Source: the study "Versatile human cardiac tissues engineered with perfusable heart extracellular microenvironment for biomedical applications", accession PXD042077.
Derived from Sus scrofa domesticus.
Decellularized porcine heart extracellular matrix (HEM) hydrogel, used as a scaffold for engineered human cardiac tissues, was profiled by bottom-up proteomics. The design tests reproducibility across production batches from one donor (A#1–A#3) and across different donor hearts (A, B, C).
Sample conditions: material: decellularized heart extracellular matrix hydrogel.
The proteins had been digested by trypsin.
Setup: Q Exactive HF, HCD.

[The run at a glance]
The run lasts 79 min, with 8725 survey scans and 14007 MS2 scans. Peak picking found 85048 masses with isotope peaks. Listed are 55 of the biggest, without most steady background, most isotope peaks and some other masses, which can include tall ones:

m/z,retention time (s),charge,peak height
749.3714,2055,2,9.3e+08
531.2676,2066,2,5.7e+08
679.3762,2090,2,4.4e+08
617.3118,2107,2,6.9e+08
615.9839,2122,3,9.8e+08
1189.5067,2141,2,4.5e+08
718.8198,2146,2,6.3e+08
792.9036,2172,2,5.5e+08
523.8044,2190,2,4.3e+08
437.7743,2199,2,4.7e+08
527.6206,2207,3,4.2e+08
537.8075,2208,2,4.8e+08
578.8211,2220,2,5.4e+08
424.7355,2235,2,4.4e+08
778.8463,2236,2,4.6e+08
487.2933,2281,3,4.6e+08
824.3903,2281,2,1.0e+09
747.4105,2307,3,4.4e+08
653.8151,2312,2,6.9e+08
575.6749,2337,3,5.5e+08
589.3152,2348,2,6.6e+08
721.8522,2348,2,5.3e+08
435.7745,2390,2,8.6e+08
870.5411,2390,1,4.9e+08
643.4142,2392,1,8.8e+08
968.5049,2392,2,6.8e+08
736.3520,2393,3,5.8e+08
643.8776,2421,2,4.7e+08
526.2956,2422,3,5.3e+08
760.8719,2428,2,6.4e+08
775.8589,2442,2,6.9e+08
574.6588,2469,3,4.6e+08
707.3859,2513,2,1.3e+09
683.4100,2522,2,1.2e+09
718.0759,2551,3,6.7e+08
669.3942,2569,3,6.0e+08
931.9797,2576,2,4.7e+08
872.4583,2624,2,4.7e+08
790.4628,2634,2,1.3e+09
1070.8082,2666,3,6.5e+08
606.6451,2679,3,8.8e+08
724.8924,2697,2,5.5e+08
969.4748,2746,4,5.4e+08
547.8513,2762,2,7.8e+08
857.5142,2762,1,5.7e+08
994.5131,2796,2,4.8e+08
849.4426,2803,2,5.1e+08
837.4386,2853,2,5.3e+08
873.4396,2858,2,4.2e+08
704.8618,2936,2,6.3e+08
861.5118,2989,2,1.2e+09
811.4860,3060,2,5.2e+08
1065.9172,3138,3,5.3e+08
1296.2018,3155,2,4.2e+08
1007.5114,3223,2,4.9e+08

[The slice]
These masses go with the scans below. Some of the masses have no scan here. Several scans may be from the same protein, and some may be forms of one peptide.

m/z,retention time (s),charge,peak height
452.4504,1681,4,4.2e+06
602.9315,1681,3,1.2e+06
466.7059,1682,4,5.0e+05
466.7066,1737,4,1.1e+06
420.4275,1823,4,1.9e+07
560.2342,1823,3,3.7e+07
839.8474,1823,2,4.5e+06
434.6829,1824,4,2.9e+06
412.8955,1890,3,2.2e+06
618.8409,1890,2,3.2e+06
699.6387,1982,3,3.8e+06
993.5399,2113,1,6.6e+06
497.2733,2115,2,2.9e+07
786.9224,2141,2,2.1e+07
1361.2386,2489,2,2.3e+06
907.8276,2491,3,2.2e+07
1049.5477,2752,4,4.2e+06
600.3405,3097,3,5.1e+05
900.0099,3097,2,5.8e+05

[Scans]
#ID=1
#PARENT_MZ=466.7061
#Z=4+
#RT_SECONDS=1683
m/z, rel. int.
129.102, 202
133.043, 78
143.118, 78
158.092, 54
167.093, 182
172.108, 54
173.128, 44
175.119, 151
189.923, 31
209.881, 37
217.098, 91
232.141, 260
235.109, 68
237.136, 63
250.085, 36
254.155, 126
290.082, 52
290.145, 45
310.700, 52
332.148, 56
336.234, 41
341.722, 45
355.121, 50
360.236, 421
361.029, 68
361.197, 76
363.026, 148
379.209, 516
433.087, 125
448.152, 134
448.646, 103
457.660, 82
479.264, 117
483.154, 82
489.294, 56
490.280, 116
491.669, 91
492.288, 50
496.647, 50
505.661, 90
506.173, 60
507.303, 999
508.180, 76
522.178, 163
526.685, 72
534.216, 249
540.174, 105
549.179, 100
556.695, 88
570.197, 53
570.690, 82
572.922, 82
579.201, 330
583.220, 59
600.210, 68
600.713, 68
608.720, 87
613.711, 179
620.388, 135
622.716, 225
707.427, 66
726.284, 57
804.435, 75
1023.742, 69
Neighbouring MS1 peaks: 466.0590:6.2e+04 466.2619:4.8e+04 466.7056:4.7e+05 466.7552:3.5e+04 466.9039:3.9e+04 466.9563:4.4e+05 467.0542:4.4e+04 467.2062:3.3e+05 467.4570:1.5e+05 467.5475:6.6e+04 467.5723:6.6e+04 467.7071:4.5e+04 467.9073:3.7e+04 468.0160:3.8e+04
Matched peaks:
360.236,y3
507.303,y4
254.155,y4^2+
620.388,y5
310.700,y5^2+
707.427,y6
457.660,b6^2+
522.178,b7^2+
579.201,b8^2+
622.716,b9^2+
129.102,y1-H2O
172.108,y3-NH3^2+
489.294,y4-H2O
490.280,y4-NH3
804.435,y7-NH3
448.646,b6-H2O^2+
570.197,b8-H2O^2+
570.690,b8-NH3^2+
613.711,b9-H2O^2+
290.082,internal C[+57.0215]E
361.197,internal FGR
133.043,imm. C(cam)
Best hit: [+57.0215]-FDC[+57.0215]HHC[+57.0215]ENSLFGRK (prob. 0.25); FDC[+57.0215]HH[+57.0215]C[+57.0215]ENSLFGRK (prob. 0.05); FDC[+57.0215]H[+57.0215]HC[+57.0215]ENSLFGRK (prob. 0.05)
The fragments leave the site open.

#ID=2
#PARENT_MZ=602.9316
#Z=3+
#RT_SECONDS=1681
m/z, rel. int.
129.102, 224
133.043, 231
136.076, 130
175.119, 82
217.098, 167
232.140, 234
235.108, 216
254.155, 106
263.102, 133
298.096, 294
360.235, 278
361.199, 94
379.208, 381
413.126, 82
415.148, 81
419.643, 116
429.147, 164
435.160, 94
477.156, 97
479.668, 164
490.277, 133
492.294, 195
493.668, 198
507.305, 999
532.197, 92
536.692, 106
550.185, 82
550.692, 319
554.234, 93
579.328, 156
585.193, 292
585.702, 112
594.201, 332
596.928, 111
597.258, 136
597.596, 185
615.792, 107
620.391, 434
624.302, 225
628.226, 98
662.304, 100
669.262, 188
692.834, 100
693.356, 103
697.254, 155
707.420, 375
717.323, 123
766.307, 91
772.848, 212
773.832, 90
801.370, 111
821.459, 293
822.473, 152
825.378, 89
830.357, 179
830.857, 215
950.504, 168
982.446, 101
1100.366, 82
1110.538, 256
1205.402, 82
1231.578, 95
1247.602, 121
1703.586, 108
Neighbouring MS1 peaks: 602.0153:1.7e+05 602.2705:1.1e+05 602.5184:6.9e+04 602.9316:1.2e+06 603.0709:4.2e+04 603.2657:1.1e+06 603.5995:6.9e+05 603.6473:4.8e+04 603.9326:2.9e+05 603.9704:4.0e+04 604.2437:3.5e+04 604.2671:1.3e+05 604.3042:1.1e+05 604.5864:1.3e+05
Matched peaks:
360.235,y3
507.305,y4
254.155,y4^2+
620.391,y5
707.420,y6
821.459,y7
950.504,y8
1110.538,y9
1247.602,y10
624.302,y10^2+
692.834,y11^2+
772.848,y12^2+
830.357,y13^2+
263.102,b2
697.254,b5
429.147,b6^2+
493.668,b7^2+
1100.366,b8
550.692,b8^2+
594.201,b9^2+
830.857,b13^2+
129.102,y1-H2O
490.277,y4-NH3
615.792,y10-NH3^2+
585.193,b9-H2O^2+
235.108,a2
669.262,a5
596.928,p-H2O^3+
597.258,p-NH3^3+
298.096,internal C[+57.0215]H
361.199,internal FGR
413.126,internal DC[+57.0215]H
550.185,internal DC[+57.0215]HH
133.043,imm. C(cam)
597.596,p-NH3^3+ M+1
Best hit: FDC[+57.0215]HHC[+57.0215]ENSLFGRK (prob. 0.99)

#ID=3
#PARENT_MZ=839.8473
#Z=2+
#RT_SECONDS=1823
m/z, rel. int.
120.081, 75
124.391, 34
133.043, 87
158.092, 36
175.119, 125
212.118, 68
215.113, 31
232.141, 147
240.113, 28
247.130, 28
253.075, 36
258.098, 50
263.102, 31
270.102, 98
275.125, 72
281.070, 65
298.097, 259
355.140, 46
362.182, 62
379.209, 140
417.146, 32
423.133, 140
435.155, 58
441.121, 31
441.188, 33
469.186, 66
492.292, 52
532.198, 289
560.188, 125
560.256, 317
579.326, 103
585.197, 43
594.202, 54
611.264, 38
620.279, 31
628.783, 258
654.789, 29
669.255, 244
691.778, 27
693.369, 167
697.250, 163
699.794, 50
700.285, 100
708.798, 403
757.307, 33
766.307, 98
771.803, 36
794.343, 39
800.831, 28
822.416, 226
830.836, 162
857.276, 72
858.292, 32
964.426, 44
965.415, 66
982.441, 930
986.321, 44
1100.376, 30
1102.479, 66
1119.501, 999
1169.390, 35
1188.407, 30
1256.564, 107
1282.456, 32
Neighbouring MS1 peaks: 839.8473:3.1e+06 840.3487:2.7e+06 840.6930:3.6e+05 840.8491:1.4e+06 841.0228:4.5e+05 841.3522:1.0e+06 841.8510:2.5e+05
Against scan 2, this peptide measures about 128.09 Da lighter. Shared peaks include scan 2's b2, b5, b8 and b9^2+. Moved by the same mass: scan 2's y3 to 232.141 (y2 here), y4 to 379.209 (y3 here), y5 to 492.292 (y4 here), y6 to 579.326 (y5 here), y7 to 693.369 (y6 here).
Matched peaks:
175.119,y1
232.141,y2
379.209,y3
492.292,y4
579.326,y5
693.369,y6
822.416,y7
982.441,y8
1119.501,y9
560.256,y9^2+
1256.564,y10
628.783,y10^2+
708.798,y11^2+
766.307,y12^2+
263.102,b2
423.133,b3
560.188,b4
697.250,b5
857.276,b6
986.321,b7
1100.376,b8
594.202,b9^2+
158.092,y1-NH3
215.113,y2-NH3
362.182,y3-NH3
964.426,y8-H2O
965.415,y8-NH3
1102.479,y9-NH3
699.794,y11-H2O^2+
700.285,y11-NH3^2+
757.307,y12-H2O^2+
1169.390,b9-H2O
585.197,b9-H2O^2+
532.198,a4
669.255,a5
830.836,p-H2O^2+
247.130,internal HH-CO
270.102,internal C[+57.0215]H-CO
275.125,internal HH
298.097,internal C[+57.0215]H
435.155,internal C[+57.0215]HH
120.081,imm. F
133.043,imm. C(cam)
Best hit: FDC[+57.0215]HHC[+57.0215]ENSLFGR (prob. 0.99)

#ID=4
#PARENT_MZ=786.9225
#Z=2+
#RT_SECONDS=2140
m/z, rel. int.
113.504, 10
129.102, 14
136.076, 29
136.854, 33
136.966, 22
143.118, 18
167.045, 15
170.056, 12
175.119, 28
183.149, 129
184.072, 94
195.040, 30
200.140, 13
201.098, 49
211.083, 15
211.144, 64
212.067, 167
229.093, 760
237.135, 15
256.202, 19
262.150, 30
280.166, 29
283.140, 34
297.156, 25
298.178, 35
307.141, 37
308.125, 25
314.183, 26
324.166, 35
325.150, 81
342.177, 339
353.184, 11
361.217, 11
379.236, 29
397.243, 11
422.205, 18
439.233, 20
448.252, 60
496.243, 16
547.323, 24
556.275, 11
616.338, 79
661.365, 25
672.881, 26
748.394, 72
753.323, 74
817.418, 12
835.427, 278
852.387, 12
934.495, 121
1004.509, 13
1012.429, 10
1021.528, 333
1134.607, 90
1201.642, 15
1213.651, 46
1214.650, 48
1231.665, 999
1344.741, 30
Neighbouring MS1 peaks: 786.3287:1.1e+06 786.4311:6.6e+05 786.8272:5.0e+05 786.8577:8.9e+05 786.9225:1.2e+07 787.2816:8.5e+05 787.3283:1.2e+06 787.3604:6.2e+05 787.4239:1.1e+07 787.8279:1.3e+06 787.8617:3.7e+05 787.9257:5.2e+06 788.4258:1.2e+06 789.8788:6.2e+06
Matched peaks:
175.119,y1
262.150,y2
361.217,y3
448.252,y4
547.323,y5
661.365,y6
748.394,y7
835.427,y8
934.495,y9
1021.528,y10
1134.607,y11
1231.665,y12
616.338,y12^2+
1344.741,y13
672.881,y13^2+
229.093,b2
342.177,b3
439.233,b4
817.418,y8-H2O
1004.509,y10-NH3
1213.651,y12-H2O
1214.650,y12-NH3
211.083,b2-H2O
212.067,b2-NH3
324.166,b3-H2O
325.150,b3-NH3
422.205,b4-NH3
201.098,a2
314.183,a3
183.149,internal LP-CO
211.144,internal LP
280.166,internal PIS-H2O
298.178,internal PIS
397.243,internal PISV
Best hit: NNLPISVSSNVSVSR (prob. 0.99)

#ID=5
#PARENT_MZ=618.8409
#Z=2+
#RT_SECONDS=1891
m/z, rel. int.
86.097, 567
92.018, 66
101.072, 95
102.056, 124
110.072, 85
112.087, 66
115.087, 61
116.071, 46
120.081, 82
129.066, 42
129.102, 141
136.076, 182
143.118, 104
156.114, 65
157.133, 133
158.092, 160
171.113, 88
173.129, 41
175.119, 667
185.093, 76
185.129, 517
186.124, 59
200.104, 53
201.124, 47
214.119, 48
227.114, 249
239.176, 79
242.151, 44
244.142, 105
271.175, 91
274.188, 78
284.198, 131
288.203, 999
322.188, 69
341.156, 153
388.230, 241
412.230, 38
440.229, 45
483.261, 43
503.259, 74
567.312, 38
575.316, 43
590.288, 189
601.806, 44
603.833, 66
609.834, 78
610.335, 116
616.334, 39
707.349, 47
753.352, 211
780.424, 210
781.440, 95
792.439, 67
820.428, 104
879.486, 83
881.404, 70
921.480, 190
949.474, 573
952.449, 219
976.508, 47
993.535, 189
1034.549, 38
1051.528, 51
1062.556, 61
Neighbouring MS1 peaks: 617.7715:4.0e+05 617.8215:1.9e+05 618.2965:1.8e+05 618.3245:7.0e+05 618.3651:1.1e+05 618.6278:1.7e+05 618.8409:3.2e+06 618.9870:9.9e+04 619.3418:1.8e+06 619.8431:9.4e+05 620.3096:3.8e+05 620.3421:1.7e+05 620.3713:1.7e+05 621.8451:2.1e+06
Matched peaks:
175.119,y1
288.203,y2
780.424,y6
879.486,y7
993.535,y8
575.316,y9^2+
244.142,b2
707.349,b6
820.428,b7
949.474,b8
1062.556,b9
158.092,y1-NH3
271.175,y2-NH3
976.508,y8-NH3
227.114,b2-NH3
341.156,b3-NH3
440.229,b4-NH3
792.439,a7
921.480,a8
609.834,p-H2O^2+
173.129,internal SL-CO
186.124,internal NV-CO
201.124,internal SL
214.119,internal NV
86.097,imm. L/I
102.056,imm. E
112.087,imm. R-NH3
136.076,imm. Y
610.335,p-H2O^2+ M+1
Best hit: SRNVYSLEIR (prob. 0.99)
Apparently also in the isolation window: IAVAQYSDNVR [z=2] - b2 185.129, y2 274.188, b3 284.198, y3 388.230, y4 503.259, y5 590.288, y6 753.352, y7 881.404, y8 952.449

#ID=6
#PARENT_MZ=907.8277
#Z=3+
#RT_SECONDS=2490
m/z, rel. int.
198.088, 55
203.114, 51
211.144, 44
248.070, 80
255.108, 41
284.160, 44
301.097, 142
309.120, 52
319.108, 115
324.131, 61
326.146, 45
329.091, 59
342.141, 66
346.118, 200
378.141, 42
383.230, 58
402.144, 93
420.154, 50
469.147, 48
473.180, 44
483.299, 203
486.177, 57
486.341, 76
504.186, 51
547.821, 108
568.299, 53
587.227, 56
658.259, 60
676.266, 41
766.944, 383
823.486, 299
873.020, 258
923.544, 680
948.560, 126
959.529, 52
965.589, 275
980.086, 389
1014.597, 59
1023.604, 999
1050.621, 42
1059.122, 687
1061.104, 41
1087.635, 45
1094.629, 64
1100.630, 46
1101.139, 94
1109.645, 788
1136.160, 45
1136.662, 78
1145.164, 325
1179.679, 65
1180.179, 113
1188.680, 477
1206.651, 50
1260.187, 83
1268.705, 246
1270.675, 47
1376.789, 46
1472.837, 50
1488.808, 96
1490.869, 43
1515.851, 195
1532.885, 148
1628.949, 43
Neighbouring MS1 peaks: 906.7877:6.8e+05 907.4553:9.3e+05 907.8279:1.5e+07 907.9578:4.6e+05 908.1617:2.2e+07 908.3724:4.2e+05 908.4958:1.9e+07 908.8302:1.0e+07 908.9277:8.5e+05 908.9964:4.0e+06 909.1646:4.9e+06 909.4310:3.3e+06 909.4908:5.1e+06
Matched peaks:
486.341,y4
965.589,y8
483.299,y8^2+
1094.629,y9
547.821,y9^2+
1532.885,y13
766.944,y13^2+
823.486,y14^2+
873.020,y15^2+
923.544,y16^2+
980.086,y17^2+
1023.604,y18^2+
1059.122,y19^2+
1109.645,y20^2+
1145.164,y21^2+
1188.680,y22^2+
1268.705,y23^2+
346.118,b3
504.186,b5
948.560,y8-NH3
1206.651,y10-NH3
1515.851,y13-NH3
1628.949,y14-NH3
1014.597,y18-H2O^2+
1100.630,y20-H2O^2+
1101.139,y20-NH3^2+
1136.160,y21-H2O^2+
1179.679,y22-H2O^2+
1260.187,y23-NH3^2+
329.091,b3-NH3
486.177,b5-H2O
587.227,b6-H2O
658.259,b7-H2O
211.144,internal LP
248.070,internal C[+57.0215]S
301.097,internal C[+57.0215]SA-H2O
319.108,internal C[+57.0215]SA
420.154,internal C[+57.0215]SAT
568.299,internal PLVEE
1136.662,y21-H2O^2+ M+1
1180.179,y22-H2O^2+ M+1
Best hit: GQC[+57.0215]SATASLTVLPLVEEPPREVVLR (prob. 0.99)

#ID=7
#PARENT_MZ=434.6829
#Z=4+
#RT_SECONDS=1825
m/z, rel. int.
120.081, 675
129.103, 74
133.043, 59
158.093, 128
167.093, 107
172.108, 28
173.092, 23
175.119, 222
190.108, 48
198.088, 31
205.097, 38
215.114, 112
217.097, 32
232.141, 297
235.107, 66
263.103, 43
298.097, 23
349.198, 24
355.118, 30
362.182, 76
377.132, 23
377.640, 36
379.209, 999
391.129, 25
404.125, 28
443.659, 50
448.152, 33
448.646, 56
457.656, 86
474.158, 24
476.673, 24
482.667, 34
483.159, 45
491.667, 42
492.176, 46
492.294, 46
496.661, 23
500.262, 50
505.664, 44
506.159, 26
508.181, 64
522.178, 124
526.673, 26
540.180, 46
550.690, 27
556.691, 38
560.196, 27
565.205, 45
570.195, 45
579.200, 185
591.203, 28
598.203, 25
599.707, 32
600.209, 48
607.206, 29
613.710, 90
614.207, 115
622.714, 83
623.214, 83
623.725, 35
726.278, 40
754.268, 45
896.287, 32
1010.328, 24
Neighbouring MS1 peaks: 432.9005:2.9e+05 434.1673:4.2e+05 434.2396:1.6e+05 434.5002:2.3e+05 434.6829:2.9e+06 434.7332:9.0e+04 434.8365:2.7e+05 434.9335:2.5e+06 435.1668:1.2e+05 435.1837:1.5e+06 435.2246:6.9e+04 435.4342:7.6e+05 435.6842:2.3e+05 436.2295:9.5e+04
Matched peaks:
175.119,y1
232.141,y2
379.209,y3
190.108,y3^2+
492.294,y4
263.103,b2
560.196,b4
754.268,b5
377.640,b5^2+
457.656,b6^2+
522.178,b7^2+
579.200,b8^2+
622.714,b9^2+
158.093,y1-NH3
215.114,y2-NH3
362.182,y3-NH3
896.287,b6-H2O
448.646,b6-H2O^2+
570.195,b8-H2O^2+
613.710,b9-H2O^2+
614.207,b9-NH3^2+
235.107,a2
726.278,a5
205.097,internal FG
298.097,internal C[+57.0215]H
355.118,internal H[+57.0215]C[+57.0215]
404.125,internal C[+57.0215]EN
492.176,internal C[+57.0215]HH[+57.0215]
598.203,internal H[+57.0215]C[+57.0215]EN
607.206,internal DC[+57.0215]HH[+57.0215]
120.081,imm. F
133.043,imm. C(cam)
623.214,b9^2+ M+1
Best hit: FDC[+57.0215]HH[+57.0215]C[+57.0215]ENSLFGR (prob. 0.40); [+57.0215]-FDC[+57.0215]HHC[+57.0215]ENSLFGR (prob. 0.25); FDC[+57.0215]H[+57.0215]HC[+57.0215]ENSLFGR (prob. 0.10)
The fragments leave the site open.

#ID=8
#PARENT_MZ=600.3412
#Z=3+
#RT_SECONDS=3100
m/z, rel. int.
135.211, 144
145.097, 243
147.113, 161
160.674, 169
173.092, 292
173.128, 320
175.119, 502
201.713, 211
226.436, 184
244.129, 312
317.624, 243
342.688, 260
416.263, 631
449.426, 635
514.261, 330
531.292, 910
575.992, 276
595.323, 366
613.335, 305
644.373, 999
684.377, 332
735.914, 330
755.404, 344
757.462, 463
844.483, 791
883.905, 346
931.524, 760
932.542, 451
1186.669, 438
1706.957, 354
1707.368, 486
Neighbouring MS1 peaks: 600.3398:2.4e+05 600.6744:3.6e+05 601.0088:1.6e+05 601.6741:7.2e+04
Matched peaks:
175.119,y1
416.263,y3
531.292,y4
644.373,y5
757.462,y6
844.483,y7
931.524,y8
1186.669,y11
173.092,b2
244.129,b3
514.261,b6
613.335,b7
684.377,b8
755.404,b9
595.323,b7-H2O
145.097,a2
Best hit: TAAAQAVAALSSLLDQLR (prob. 0.99)

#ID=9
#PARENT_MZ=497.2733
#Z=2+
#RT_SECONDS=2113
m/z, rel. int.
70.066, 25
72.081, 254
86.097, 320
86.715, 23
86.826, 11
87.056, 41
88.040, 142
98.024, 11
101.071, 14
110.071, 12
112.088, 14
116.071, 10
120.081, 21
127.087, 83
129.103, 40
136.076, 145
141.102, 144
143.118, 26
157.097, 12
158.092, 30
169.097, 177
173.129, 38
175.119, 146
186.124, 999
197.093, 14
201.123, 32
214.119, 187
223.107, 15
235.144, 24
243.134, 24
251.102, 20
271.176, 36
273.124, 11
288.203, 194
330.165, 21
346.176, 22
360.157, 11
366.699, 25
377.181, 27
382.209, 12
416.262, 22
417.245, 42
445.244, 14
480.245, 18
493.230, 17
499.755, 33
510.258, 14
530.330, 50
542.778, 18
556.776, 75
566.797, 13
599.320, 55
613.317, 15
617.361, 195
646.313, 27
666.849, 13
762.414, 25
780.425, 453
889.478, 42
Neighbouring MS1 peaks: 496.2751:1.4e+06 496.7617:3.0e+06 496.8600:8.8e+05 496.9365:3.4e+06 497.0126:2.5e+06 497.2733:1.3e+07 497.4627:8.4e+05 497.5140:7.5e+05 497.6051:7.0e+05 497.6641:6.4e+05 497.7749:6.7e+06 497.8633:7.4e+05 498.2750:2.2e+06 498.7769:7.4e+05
Relative to scan 5, this peptide measures about 243.14 Da lighter. Recurring here: that scan's y1, y2 and y6.
Matched peaks:
175.119,y1
288.203,y2
417.245,y3
530.330,y4
617.361,y5
780.425,y6
214.119,b2
377.181,b3
158.092,y1-NH3
271.176,y2-NH3
762.414,y6-H2O
197.093,b2-NH3
360.157,b3-NH3
87.056,a1
186.124,a2
173.129,internal SL-CO
201.123,internal SL
223.107,internal YS-CO
243.134,internal LE
251.102,internal YS
330.165,internal SLE
493.230,internal YSLE
72.081,imm. V
86.097,imm. L/I
112.088,imm. R-NH3
136.076,imm. Y
Best hit: NVYSLEIR (prob. 0.99)

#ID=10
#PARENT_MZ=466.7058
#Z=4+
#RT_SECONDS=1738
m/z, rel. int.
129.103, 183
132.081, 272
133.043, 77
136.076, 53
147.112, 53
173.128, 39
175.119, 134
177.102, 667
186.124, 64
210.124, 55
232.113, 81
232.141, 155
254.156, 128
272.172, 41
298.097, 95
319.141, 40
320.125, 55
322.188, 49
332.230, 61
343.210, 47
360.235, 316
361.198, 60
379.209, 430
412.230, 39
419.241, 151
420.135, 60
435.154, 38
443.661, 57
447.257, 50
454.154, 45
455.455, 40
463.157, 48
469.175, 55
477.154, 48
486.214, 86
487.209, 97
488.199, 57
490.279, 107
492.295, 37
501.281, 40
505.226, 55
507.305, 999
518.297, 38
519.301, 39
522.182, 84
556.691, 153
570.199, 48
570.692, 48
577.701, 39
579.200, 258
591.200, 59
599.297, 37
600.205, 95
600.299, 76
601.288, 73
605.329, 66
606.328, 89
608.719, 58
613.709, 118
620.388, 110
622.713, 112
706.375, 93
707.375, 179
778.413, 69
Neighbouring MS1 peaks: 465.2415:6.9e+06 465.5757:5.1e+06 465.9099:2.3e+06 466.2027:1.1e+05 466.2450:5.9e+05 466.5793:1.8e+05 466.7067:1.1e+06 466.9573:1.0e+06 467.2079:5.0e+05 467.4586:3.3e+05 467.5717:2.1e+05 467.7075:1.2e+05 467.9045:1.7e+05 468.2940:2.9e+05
Compared with scan 2, this peptide measures about 57.02 Da heavier. Shared peaks include scan 2's y3, y4, y4^2+ and y5. Shifted by that mass, divided by the ion's charge: that scan's b2 to 320.125, b7^2+ to 522.182, b8^2+ to 579.200, b9^2+ to 622.713.
Matched peaks:
147.112,y1
360.235,y3
507.305,y4
254.156,y4^2+
620.388,y5
320.125,b2
522.182,b7^2+
579.200,b8^2+
622.713,b9^2+
129.103,y1-H2O
343.210,y3-NH3
490.279,y4-NH3
570.199,b8-H2O^2+
613.709,b9-H2O^2+
177.102,a1
298.097,internal C[+57.0215]H
361.198,internal FGR
435.154,internal C[+57.0215]HH
133.043,imm. C(cam)
Best hit: [+57.0215]-FDC[+57.0215]HHC[+57.0215]ENSLFGRK (prob. 0.65)

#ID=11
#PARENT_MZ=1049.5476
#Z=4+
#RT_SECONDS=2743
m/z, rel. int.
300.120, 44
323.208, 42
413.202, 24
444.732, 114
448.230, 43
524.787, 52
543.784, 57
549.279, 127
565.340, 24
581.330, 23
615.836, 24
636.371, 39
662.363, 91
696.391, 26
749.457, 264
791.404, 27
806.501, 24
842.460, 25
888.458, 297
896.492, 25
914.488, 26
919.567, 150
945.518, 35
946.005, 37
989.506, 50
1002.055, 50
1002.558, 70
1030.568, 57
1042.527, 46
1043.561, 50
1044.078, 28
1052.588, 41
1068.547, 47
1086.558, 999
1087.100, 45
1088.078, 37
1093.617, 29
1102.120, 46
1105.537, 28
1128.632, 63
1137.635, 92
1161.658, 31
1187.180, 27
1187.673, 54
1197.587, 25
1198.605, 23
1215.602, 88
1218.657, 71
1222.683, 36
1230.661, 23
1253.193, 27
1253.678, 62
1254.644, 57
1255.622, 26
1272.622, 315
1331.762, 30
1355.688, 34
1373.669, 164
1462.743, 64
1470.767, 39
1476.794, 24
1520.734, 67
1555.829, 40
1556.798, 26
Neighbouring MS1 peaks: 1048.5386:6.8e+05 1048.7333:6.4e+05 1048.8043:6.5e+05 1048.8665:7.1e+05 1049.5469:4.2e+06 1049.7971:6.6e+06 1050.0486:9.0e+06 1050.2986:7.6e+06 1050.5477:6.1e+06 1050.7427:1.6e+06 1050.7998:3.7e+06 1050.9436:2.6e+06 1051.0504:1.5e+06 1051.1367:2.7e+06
Matched peaks:
448.230,y3
549.279,y4
662.363,y5
791.404,y6
888.458,y7
444.732,y7^2+
989.506,y8
1086.558,y9
543.784,y9^2+
1215.602,y10
1272.622,y11
1373.669,y12
1520.734,y13
919.567,b9
1331.762,b13
1030.568,b20^2+
1087.100,b21^2+
1137.635,b22^2+
1222.683,b24^2+
1068.547,y9-H2O
1197.587,y10-H2O
1128.632,b22-H2O^2+
300.120,internal PSD
323.208,internal PPK
413.202,internal LPSD
636.371,internal PPKIEA
Best hit: GIPPKIEALPSDISIDEGKVLTVAC[+57.0215]AFTGEPTPEITWSR (prob. 0.99)

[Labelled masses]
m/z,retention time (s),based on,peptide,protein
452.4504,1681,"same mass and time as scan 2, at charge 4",FDC[+57.0215]HHC[+57.0215]ENSLFGRK,Four and a half LIM domains 2 (A0A8D0RCU1)
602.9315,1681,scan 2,FDC[+57.0215]HHC[+57.0215]ENSLFGRK,Four and a half LIM domains 2 (A0A8D0RCU1)
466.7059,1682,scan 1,[+57.0215]-FDC[+57.0215]HHC[+57.0215]ENSLFGRK (only a guess),"Four and a half LIM domains 2 (A0A8D0RCU1), if the peptide is right"
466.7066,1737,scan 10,[+57.0215]-FDC[+57.0215]HHC[+57.0215]ENSLFGRK (uncertain),"Four and a half LIM domains 2 (A0A8D0RCU1), if the peptide is right"
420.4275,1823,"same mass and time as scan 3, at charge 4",FDC[+57.0215]HHC[+57.0215]ENSLFGR,Four and a half LIM domains 2 (A0A8D0RCU1)
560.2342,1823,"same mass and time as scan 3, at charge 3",FDC[+57.0215]HHC[+57.0215]ENSLFGR,Four and a half LIM domains 2 (A0A8D0RCU1)
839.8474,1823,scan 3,FDC[+57.0215]HHC[+57.0215]ENSLFGR,Four and a half LIM domains 2 (A0A8D0RCU1)
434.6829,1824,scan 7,FDC[+57.0215]HH[+57.0215]C[+57.0215]ENSLFGR (only a guess),"Four and a half LIM domains 2 (A0A8D0RCU1), if the peptide is right"
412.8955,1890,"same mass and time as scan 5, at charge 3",SRNVYSLEIR,Titin (A0A8D0P1X1)
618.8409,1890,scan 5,SRNVYSLEIR,Titin (A0A8D0P1X1)
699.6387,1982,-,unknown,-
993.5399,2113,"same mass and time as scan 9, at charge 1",NVYSLEIR,Titin (A0A8D0P1X1)
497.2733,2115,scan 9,NVYSLEIR,Titin (A0A8D0P1X1)
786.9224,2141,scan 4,NNLPISVSSNVSVSR,Titin (A0A8D0P1X1)
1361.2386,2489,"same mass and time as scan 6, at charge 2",GQC[+57.0215]SATASLTVLPLVEEPPREVVLR,Titin (A0A8D0P1X1)
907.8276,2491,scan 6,GQC[+57.0215]SATASLTVLPLVEEPPREVVLR,Titin (A0A8D0P1X1)
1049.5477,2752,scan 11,GIPPKIEALPSDISIDEGKVLTVAC[+57.0215]AFTGEPTPEITWSR,Titin (A0A8D0P1X1)
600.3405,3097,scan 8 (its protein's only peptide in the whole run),TAAAQAVAALSSLLDQLR,HDAC10 (rests on one peptide)
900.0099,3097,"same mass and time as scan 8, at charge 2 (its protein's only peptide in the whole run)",TAAAQAVAALSSLLDQLR,HDAC10 (rests on one peptide)

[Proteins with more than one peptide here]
- Scans 2 and 3: 2 peptides of Four and a half LIM domains 2 (A0A8D0RCU1). These scans cover residues 59-72 of its 333 residues. Scans 1, 7 and 10 may belong here too.
- Scans 4, 5, 6, 9 and 11: 5 peptides of Titin (A0A8D0P1X1). These scans cover residues 26780-26804, 26823-26847 and 26936-26974 of its 27034 residues.